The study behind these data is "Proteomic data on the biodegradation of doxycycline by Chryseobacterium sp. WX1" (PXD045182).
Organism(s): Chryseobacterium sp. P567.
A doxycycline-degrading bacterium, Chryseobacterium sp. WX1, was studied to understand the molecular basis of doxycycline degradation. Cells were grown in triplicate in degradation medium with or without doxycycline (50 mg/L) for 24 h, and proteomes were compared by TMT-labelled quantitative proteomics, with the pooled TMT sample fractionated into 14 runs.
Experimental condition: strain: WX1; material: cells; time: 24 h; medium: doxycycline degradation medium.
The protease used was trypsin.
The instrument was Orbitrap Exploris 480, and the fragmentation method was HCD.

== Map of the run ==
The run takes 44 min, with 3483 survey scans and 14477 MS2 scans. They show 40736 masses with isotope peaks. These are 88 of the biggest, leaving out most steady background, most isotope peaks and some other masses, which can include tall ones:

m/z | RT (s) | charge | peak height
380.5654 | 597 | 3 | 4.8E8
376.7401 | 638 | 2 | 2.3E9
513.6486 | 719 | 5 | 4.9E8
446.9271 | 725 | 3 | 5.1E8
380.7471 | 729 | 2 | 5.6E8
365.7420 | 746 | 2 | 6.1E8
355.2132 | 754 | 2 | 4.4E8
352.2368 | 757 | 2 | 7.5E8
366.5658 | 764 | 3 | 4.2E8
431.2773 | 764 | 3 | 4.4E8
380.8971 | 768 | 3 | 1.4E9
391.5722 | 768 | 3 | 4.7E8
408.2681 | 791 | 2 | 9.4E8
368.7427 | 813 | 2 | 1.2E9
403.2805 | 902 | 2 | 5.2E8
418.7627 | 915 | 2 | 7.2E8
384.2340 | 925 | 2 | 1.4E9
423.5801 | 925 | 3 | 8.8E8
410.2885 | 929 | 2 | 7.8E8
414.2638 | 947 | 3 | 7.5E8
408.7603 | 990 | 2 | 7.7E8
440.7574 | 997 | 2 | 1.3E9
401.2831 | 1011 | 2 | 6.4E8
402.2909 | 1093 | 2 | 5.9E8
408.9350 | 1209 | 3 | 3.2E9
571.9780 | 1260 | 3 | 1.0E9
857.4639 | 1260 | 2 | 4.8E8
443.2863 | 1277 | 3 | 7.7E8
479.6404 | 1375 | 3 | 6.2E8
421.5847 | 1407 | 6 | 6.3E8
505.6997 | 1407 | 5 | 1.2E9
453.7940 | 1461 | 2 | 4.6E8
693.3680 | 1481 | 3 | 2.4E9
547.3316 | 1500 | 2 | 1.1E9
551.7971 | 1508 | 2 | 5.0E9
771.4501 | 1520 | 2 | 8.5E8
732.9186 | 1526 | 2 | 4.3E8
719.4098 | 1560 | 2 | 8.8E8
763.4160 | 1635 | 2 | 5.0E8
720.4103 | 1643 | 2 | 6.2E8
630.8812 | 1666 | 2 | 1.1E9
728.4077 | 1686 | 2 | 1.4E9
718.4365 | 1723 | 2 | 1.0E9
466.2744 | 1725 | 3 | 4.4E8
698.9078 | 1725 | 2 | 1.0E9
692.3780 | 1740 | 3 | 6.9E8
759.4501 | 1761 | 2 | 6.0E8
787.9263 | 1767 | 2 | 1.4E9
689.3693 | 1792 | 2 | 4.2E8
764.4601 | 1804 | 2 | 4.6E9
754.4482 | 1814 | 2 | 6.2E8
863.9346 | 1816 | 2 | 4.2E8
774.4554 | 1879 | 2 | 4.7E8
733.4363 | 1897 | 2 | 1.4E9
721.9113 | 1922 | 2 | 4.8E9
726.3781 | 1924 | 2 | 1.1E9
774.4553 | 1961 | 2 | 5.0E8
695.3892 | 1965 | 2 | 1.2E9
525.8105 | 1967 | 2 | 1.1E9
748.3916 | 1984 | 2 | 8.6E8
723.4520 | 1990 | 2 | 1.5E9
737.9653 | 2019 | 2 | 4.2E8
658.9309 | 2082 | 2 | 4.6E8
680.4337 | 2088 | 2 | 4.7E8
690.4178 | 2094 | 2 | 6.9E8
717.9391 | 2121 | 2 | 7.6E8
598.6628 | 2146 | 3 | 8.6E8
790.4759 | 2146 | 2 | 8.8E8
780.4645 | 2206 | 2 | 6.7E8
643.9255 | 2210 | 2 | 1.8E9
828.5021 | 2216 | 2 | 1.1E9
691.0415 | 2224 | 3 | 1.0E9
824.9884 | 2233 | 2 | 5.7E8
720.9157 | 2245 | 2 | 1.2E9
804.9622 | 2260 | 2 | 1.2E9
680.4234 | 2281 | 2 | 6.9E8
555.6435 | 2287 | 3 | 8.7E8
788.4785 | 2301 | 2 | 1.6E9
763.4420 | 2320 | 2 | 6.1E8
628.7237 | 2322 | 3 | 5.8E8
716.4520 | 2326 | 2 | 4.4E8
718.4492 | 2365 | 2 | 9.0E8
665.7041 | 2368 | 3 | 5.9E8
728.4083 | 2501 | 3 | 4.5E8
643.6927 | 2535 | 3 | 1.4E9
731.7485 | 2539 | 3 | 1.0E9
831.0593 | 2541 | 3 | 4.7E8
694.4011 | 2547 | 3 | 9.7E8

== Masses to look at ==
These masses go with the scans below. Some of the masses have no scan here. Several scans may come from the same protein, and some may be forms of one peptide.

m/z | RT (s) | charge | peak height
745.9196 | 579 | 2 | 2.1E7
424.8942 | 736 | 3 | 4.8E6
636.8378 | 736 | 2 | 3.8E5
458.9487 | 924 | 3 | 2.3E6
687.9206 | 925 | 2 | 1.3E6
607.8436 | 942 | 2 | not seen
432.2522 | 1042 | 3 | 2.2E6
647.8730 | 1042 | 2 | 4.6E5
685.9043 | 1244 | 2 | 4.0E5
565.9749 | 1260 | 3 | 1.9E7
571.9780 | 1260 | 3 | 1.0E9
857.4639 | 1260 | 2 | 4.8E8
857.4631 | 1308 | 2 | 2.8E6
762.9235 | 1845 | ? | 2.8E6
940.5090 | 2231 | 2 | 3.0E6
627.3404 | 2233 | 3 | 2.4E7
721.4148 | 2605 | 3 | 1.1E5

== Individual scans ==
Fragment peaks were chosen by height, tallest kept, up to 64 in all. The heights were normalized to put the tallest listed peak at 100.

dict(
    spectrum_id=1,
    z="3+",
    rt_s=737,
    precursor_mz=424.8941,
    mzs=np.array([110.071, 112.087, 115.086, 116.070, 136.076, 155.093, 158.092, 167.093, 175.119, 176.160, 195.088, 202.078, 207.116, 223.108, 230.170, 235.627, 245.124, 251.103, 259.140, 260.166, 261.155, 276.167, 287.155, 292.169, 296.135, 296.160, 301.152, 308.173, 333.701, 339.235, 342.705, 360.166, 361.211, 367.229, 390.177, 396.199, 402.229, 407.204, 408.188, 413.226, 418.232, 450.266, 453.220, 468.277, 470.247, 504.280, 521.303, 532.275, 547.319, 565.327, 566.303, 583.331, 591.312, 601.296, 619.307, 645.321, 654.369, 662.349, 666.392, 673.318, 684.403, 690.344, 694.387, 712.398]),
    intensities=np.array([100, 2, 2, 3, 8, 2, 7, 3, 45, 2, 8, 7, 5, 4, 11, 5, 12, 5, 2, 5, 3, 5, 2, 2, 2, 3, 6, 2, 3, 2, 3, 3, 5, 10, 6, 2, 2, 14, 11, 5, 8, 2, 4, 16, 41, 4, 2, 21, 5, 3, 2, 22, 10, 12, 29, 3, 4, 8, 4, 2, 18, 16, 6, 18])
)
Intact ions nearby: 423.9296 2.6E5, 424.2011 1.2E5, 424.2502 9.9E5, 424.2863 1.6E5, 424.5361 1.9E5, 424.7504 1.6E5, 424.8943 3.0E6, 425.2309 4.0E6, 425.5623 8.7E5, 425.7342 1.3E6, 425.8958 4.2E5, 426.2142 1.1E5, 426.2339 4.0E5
Match: [+229.1629]-MGNSAIGHTR
Confidence: high, 99%
Protein: Amidophosphoribosyltransferase (purF, A0A0N0ZXU1, Chryseobacterium indologenes)
Explained peaks:
175.119: y1
276.167: y2
413.226: y3
207.116: y3++
470.247: y4
235.627: y4++
583.331: y5
292.169: y5++
654.369: y6
361.211: b1
418.232: b2
532.275: b3
619.307: b4
690.344: b5
158.092: y1-NH3
259.140: y2-NH3
396.199: y3-NH3
453.220: y4-NH3
566.303: y5-NH3
601.296: b4-H2O
673.318: b5-NH3
504.280: a3
591.312: a4
662.349: a5
167.093: int GH-CO
195.088: int GH
296.135: int GHT
308.173: int IGH
110.071: immonium H
112.087: immonium R-NH3
230.170: cleaved tag

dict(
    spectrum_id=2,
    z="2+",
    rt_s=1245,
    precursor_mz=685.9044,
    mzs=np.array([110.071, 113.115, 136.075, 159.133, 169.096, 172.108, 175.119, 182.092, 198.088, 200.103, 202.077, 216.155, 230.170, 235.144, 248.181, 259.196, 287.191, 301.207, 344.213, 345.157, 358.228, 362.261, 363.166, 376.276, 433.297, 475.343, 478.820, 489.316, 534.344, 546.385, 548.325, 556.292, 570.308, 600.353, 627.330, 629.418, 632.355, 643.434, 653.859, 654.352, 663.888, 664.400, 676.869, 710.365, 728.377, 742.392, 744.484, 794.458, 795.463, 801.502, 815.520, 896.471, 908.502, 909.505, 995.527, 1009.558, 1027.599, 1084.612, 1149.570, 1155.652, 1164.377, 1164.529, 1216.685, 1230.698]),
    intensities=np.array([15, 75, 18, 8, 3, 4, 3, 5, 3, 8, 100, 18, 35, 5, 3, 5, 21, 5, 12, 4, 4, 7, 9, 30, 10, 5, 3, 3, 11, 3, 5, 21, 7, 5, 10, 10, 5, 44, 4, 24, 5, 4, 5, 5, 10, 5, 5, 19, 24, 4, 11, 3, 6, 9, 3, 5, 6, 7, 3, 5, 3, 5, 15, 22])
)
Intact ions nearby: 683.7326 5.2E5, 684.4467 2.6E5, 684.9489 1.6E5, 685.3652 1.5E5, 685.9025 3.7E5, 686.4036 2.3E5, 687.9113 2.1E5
Match: [+229.1629]-GGPDATPAVK[+229.1629]
Confidence: high, 99%
Protein: OmpH family outer membrane protein (EU348_12730, A0A411DNX3, Chryseobacterium indologenes)
Explained peaks:
376.276: y1
475.343: y2
546.385: y3
643.434: y4
744.484: y5
815.520: y6
1027.599: y8
1084.612: y9
287.191: b1
344.213: b2
556.292: b4
627.330: b5
728.377: b6
896.471: b8
995.527: b9
710.365: b6-H2O
259.196: a1
230.170: cleaved tag

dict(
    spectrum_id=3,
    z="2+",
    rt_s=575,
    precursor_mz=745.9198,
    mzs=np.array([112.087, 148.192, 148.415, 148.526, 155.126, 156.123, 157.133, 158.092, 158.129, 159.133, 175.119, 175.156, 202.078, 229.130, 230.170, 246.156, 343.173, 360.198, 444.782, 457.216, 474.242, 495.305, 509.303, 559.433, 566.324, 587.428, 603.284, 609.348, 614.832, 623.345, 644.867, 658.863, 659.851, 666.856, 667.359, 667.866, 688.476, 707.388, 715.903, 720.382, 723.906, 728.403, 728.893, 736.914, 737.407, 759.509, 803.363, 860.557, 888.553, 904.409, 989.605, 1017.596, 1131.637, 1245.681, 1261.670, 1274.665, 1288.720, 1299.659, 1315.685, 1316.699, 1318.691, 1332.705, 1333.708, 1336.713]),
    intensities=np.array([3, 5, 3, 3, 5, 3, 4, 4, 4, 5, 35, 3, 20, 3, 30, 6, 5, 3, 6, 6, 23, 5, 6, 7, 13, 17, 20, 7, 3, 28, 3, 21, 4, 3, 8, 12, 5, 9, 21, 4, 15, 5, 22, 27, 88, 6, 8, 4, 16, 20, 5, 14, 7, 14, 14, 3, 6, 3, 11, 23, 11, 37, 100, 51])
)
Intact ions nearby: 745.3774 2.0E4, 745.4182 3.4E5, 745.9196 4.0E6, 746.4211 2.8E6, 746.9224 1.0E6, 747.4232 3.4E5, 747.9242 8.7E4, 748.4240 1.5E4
Match: no confident match

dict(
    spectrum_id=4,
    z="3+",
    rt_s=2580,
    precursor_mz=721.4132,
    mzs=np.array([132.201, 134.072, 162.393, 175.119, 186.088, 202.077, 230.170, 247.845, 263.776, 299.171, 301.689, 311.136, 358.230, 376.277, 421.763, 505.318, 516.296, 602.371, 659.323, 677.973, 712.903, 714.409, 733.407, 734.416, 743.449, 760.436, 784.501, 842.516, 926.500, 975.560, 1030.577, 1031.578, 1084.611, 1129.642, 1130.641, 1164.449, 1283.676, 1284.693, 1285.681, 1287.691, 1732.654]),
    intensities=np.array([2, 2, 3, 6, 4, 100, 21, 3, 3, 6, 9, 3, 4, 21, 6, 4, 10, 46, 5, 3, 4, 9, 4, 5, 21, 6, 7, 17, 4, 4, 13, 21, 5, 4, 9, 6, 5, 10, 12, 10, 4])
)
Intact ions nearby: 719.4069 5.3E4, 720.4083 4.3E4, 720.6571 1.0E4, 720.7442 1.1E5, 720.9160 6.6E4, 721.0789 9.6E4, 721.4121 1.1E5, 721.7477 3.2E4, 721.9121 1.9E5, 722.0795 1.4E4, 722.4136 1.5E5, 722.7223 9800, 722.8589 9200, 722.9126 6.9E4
Match: [+229.1629]-IATLDVMGVLNAMPEK[+229.1629] isolated at M+2
Confidence: high, 99%
Protein: OmpH family outer membrane protein (EU348_12730, A0A411DNX3, Chryseobacterium indologenes)
Explained peaks:
376.277: y1
505.318: y2
602.371: y3
301.689: y3++
733.407: y4
1031.578: y7
516.296: y7++
1130.641: y8
743.449: b5
842.516: b6
1030.577: b8
1129.642: b9
186.088: int NA
299.171: int LNA
230.170: cleaved tag
734.416: y4 isotope

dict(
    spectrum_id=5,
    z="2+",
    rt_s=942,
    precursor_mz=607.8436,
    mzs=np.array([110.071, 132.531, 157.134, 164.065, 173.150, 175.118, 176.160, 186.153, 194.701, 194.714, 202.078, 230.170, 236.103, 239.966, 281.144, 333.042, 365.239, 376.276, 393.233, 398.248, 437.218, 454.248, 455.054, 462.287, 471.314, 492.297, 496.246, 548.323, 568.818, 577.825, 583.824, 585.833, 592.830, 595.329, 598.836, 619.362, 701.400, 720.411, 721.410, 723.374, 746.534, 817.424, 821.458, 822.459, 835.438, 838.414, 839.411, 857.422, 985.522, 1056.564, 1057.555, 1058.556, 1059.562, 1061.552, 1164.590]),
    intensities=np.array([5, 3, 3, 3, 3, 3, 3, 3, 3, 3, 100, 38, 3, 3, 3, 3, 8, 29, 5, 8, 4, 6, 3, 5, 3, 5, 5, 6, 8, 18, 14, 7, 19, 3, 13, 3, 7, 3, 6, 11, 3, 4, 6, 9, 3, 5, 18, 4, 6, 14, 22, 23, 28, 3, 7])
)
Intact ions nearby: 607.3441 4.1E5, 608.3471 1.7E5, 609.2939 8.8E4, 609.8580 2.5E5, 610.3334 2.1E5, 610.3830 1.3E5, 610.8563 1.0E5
Match: [+229.1629]-YTTAGDK[+229.1629] isolated at M+1
Confidence: fairly high, 90%
Protein: Amidophosphoribosyltransferase (purF, A0A0N0ZXU1, Chryseobacterium indologenes)
Explained peaks:
376.276: y1
548.323: y3
619.362: y4
720.411: y5
821.458: y6
393.233: b1
595.329: b3
838.414: b6
365.239: a1
598.836: precursor-NH3++
230.170: cleaved tag
721.410: y5 isotope
822.459: y6 isotope
839.411: b6 isotope

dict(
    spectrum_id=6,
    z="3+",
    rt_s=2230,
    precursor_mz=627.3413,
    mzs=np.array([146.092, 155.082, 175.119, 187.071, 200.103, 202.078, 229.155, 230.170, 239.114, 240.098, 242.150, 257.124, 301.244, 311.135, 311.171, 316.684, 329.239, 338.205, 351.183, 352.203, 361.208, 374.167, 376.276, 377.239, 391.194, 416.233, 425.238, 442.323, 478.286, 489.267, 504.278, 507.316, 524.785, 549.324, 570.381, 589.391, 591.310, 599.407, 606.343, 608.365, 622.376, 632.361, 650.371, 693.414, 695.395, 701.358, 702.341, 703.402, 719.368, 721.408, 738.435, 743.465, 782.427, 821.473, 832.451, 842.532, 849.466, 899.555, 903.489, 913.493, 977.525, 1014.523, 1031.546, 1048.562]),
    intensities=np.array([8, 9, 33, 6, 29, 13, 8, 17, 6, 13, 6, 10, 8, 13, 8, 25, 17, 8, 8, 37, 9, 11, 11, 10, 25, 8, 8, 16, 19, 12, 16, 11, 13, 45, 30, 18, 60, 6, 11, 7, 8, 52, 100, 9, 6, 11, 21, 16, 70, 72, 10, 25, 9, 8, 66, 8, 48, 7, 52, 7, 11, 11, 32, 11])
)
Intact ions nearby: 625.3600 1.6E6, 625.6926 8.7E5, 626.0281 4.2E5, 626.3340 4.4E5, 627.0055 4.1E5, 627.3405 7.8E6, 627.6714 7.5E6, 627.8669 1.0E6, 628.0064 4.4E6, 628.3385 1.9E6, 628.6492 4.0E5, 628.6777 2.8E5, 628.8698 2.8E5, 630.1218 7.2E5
Match: [+229.1629]-FTATAQQALQSISER
Confidence: high, 99%
Protein: GNAT family N-acetyltransferase (EU348_14790, A0A411DPT5, Chryseobacterium indologenes)
Explained peaks:
175.119: y1
391.194: y3
504.278: y4
591.310: y5
719.368: y6
832.451: y7
903.489: y8
1031.546: y9
377.239: b1
478.286: b2
549.324: b3
650.371: b4
721.408: b5
849.466: b6
977.525: b7
1048.562: b8
374.167: y3-NH3
701.358: y6-H2O
702.341: y6-NH3
351.183: y6-H2O++
1014.523: y9-NH3
632.361: b4-H2O
703.402: b5-H2O
622.376: a4
693.414: a5
821.473: a6
200.103: int AQ
242.150: int LQ
257.124: int QQ
230.170: cleaved tag

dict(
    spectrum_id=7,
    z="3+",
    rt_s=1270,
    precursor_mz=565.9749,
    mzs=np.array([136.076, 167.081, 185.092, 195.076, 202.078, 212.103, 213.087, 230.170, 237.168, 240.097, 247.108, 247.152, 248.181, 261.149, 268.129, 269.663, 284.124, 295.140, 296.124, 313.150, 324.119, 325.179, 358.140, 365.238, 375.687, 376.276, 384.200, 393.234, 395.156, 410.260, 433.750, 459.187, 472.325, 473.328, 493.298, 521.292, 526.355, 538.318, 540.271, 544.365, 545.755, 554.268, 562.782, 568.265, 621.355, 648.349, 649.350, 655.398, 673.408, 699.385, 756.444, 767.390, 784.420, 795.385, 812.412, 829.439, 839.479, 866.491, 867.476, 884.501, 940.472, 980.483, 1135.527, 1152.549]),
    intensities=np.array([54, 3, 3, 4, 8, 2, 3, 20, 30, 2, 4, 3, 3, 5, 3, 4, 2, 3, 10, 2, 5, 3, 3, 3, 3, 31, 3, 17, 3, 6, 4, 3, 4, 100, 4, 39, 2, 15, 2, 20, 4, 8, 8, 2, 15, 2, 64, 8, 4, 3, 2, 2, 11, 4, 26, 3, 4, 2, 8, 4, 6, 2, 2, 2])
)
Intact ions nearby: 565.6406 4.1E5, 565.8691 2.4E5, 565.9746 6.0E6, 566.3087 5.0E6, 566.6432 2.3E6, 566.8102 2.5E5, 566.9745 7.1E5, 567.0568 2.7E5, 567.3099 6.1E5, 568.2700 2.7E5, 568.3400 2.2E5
Match: [+229.1629]-YQQYQT[-18.0106]EAPK[+229.1629]
Confidence: fairly high, 85%
Protein: OmpH family outer membrane protein (EU348_12730, A0A411DNX3, Chryseobacterium indologenes)
Explained peaks:
376.276: y1
473.328: y2
237.168: y2++
544.365: y3
673.408: y4
756.444: y5
884.501: y6
393.234: b1
521.292: b2
649.350: b3
812.412: b4
940.472: b5
1152.549: b7
526.355: y3-H2O
655.398: y4-H2O
866.491: y6-H2O
867.476: y6-NH3
433.750: y6-H2O++
795.385: b4-NH3
1135.527: b7-NH3
365.238: a1
493.298: a2
621.355: a3
784.420: a4
185.092: int T[-18.0106]E-CO
195.076: int T[-18.0106]E-H2O
212.103: int QT[-18.0106]
213.087: int T[-18.0106]E
284.124: int T[-18.0106]EA
136.076: immonium Y
230.170: cleaved tag

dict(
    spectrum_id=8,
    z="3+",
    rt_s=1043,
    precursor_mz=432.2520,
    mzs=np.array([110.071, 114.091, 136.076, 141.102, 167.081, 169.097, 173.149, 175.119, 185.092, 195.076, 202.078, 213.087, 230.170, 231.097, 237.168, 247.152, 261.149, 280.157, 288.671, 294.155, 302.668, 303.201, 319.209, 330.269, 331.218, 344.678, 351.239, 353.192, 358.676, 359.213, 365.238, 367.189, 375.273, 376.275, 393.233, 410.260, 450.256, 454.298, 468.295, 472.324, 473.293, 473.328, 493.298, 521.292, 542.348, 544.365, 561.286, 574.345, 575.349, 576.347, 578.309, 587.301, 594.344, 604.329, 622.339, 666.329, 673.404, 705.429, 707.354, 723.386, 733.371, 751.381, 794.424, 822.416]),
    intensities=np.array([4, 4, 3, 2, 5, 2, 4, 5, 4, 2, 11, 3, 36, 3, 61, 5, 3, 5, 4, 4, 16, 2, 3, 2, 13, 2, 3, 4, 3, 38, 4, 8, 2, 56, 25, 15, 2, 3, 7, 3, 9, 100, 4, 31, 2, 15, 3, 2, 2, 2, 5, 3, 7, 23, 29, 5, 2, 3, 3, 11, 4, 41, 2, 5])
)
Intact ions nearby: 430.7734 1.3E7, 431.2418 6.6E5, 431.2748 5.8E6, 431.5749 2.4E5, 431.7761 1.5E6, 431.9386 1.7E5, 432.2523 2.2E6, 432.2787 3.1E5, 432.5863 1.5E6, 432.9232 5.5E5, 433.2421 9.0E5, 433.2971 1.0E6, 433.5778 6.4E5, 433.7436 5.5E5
Compared with scan 7, this peptide measures about 401.17 Da lighter. Shared peaks include that scan's b1, b2, y1, y2, y2++, y3 and y4. Moved by the same mass: scan 7's b7 to 751.381 (b4 here).
Match: [+229.1629]-YQTEAPK[+229.1629]
Confidence: high, 99%
Protein: OmpH family outer membrane protein (EU348_12730, A0A411DNX3, Chryseobacterium indologenes)
Explained peaks:
376.275: y1
473.328: y2
237.168: y2++
544.365: y3
673.404: y4
393.233: b1
521.292: b2
622.339: b3
751.381: b4
822.416: b5
604.329: b3-H2O
733.371: b4-H2O
365.238: a1
493.298: a2
594.344: a3
723.386: a4
794.424: a5
141.102: int AP-CO
169.097: int AP
213.087: int TE-H2O
231.097: int TE
136.076: immonium Y
230.170: cleaved tag

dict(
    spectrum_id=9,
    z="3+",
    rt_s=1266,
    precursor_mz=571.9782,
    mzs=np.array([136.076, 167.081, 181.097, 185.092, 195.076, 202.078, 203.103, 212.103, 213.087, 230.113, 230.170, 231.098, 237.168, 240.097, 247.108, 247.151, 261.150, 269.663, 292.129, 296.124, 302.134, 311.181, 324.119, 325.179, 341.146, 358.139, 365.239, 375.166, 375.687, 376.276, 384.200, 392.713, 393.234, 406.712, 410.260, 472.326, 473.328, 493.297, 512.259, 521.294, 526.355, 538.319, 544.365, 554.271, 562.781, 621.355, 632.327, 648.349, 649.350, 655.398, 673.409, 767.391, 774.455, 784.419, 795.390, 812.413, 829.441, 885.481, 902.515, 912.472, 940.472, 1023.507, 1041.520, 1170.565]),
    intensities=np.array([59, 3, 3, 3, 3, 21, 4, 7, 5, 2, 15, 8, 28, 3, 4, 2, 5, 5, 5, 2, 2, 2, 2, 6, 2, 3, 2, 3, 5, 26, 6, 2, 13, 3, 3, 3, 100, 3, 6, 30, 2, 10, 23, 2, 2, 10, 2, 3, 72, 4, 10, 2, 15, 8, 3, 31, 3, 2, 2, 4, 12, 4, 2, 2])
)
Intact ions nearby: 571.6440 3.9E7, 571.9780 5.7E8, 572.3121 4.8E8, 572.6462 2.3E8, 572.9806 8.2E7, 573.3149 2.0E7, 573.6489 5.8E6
Compared with scan 7, this peptide measures about 18.01 Da heavier. The peaks in common include that scan's b3, b4, b5, y1, y2, y2++, y3 and y4. Shifted by that mass: scan 7's b7 to 1170.565, y5 to 774.455, y6 to 902.515.
Match: [+229.1629]-YQQYQTEAPK[+229.1629]
Confidence: high, 99%
Protein: OmpH family outer membrane protein (EU348_12730, A0A411DNX3, Chryseobacterium indologenes)
Explained peaks:
376.276: y1
473.328: y2
237.168: y2++
544.365: y3
673.409: y4
774.455: y5
902.515: y6
393.234: b1
521.294: b2
649.350: b3
812.413: b4
940.472: b5
1041.520: b6
1170.565: b7
526.355: y3-H2O
655.398: y4-H2O
885.481: y6-NH3
632.327: b3-NH3
795.390: b4-NH3
1023.507: b6-H2O
365.239: a1
493.297: a2
621.355: a3
784.419: a4
912.472: a5
203.103: int TE-CO
212.103: int QT-H2O
213.087: int TE-H2O
230.113: int QT
231.098: int TE
292.129: int QY
302.134: int TEA
136.076: immonium Y
230.170: cleaved tag

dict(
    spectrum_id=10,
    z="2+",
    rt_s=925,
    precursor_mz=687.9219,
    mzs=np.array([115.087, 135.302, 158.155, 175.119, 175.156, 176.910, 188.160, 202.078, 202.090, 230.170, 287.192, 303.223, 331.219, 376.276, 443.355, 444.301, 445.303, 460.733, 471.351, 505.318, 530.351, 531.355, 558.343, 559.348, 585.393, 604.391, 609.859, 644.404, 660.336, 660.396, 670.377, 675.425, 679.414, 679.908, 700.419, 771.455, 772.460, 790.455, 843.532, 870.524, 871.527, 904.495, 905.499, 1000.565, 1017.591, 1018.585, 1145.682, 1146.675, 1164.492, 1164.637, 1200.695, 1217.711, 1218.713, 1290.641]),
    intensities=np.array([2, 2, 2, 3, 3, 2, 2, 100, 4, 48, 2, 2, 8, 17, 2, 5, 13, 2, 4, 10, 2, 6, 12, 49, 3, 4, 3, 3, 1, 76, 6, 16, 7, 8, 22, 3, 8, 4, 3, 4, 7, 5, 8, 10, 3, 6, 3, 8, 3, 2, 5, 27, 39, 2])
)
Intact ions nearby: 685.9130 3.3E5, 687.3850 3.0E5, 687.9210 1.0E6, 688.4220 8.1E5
Match: K[+229.1629]LNDAVEK[+229.1629]
Confidence: fairly high, 85%
Alternative assignments: [+229.1629]-KLNDAVEK[+229.1629] (very low, 10%)
Protein: OmpH family outer membrane protein (EU348_12730, A0A411DNX3, Chryseobacterium indologenes)
Explained peaks, taking the likeliest candidate:
376.276: y1
505.318: y2
604.391: y3
675.425: y4
790.455: y5
904.495: y6
1017.591: y7
471.351: b2
585.393: b3
700.419: b4
771.455: b5
870.524: b6
443.355: a2
679.414: precursor-NH3++
230.170: cleaved tag

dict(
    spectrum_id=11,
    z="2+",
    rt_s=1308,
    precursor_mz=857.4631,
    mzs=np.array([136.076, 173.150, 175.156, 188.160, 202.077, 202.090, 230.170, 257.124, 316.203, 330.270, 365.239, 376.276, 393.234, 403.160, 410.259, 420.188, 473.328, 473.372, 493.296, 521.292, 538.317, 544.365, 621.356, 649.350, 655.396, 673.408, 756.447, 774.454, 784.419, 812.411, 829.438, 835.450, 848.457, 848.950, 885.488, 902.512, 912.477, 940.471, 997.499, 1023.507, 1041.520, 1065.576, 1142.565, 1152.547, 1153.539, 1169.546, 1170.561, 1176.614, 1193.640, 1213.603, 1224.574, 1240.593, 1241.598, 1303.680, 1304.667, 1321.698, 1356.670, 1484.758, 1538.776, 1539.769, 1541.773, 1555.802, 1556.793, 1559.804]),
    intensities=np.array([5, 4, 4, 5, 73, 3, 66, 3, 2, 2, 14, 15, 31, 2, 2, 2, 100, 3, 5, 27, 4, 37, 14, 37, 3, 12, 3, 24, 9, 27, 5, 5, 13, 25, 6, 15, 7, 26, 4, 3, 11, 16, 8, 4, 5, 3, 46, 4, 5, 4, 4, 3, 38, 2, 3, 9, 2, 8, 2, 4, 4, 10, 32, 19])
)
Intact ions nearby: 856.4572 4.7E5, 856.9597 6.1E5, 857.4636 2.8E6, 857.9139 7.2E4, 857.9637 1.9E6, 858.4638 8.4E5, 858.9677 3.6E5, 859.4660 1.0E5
The same neutral mass as scan 9, in a different charge state. Recurring here: that scan's b6, b7, y1, y2, y3, y4, y5 and y6.
Match: [+229.1629]-YQQYQTEAPK[+229.1629]
Confidence: high, 99%
Protein: OmpH family outer membrane protein (EU348_12730, A0A411DNX3, Chryseobacterium indologenes)
Explained peaks:
376.276: y1
473.328: y2
544.365: y3
673.408: y4
774.454: y5
902.512: y6
1065.576: y7
1193.640: y8
1321.698: y9
393.234: b1
521.292: b2
649.350: b3
812.411: b4
940.471: b5
1041.520: b6
1170.561: b7
1241.598: b8
655.396: y4-H2O
756.447: y5-H2O
885.488: y6-NH3
1176.614: y8-NH3
1303.680: y9-H2O
1304.667: y9-NH3
1023.507: b6-H2O
1152.547: b7-H2O
1153.539: b7-NH3
1224.574: b8-NH3
365.239: a1
493.296: a2
621.356: a3
784.419: a4
912.477: a5
1142.565: a7
1213.603: a8
848.457: precursor-H2O++
848.950: precursor-NH3++
257.124: int QQ
420.188: int QQY
136.076: immonium Y
230.170: cleaved tag

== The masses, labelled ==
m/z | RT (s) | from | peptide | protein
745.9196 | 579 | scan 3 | unlabelled | -
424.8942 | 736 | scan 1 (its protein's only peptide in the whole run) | [+229.1629]-MGNSAIGHTR | purF (rests on one peptide)
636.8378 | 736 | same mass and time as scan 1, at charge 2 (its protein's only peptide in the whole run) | [+229.1629]-MGNSAIGHTR | purF (rests on one peptide)
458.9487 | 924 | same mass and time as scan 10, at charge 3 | K[+229.1629]LNDAVEK[+229.1629] (site uncertain) | OmpH family outer membrane protein (A0A411DNX3)
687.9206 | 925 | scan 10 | K[+229.1629]LNDAVEK[+229.1629] (site uncertain) | OmpH family outer membrane protein (A0A411DNX3)
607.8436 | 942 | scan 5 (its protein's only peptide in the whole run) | [+229.1629]-YTTAGDK[+229.1629] isolated at M+1 | purF (rests on one peptide)
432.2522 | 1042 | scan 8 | [+229.1629]-YQTEAPK[+229.1629] | OmpH family outer membrane protein (A0A411DNX3)
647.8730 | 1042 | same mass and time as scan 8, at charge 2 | [+229.1629]-YQTEAPK[+229.1629] | OmpH family outer membrane protein (A0A411DNX3)
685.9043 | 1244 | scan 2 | [+229.1629]-GGPDATPAVK[+229.1629] | OmpH family outer membrane protein (A0A411DNX3)
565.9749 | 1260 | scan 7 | [+229.1629]-YQQYQT[-18.0106]EAPK[+229.1629] | OmpH family outer membrane protein (A0A411DNX3)
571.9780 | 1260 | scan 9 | [+229.1629]-YQQYQTEAPK[+229.1629] | OmpH family outer membrane protein (A0A411DNX3)
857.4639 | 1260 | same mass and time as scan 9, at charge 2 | [+229.1629]-YQQYQTEAPK[+229.1629] | OmpH family outer membrane protein (A0A411DNX3)
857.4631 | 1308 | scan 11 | [+229.1629]-YQQYQTEAPK[+229.1629] | OmpH family outer membrane protein (A0A411DNX3)
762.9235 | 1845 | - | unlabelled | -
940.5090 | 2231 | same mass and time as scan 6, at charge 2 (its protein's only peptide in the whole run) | [+229.1629]-FTATAQQALQSISER | GNAT family N-acetyltransferase (A0A411DPT5) (rests on one peptide)
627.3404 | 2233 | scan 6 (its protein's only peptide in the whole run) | [+229.1629]-FTATAQQALQSISER | GNAT family N-acetyltransferase (A0A411DPT5) (rests on one peptide)
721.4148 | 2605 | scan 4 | [+229.1629]-IATLDVMGVLNAMPEK[+229.1629] isolated at M+2 | OmpH family outer membrane protein (A0A411DNX3)

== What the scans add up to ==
- Scans 1 and 5: 2 peptides of Amidophosphoribosyltransferase (purF, A0A0N0ZXU1, Chryseobacterium indologenes). These scans cover residues 105-121 of its 499 residues.
- Scans 2, 4, 7, 8, 9, 10 and 11: 5 peptides of OmpH family outer membrane protein (EU348_12730, A0A411DNX3, Chryseobacterium indologenes). These scans cover residues 25-40, 69-78, 123-130 and 152-161 of its 167 residues.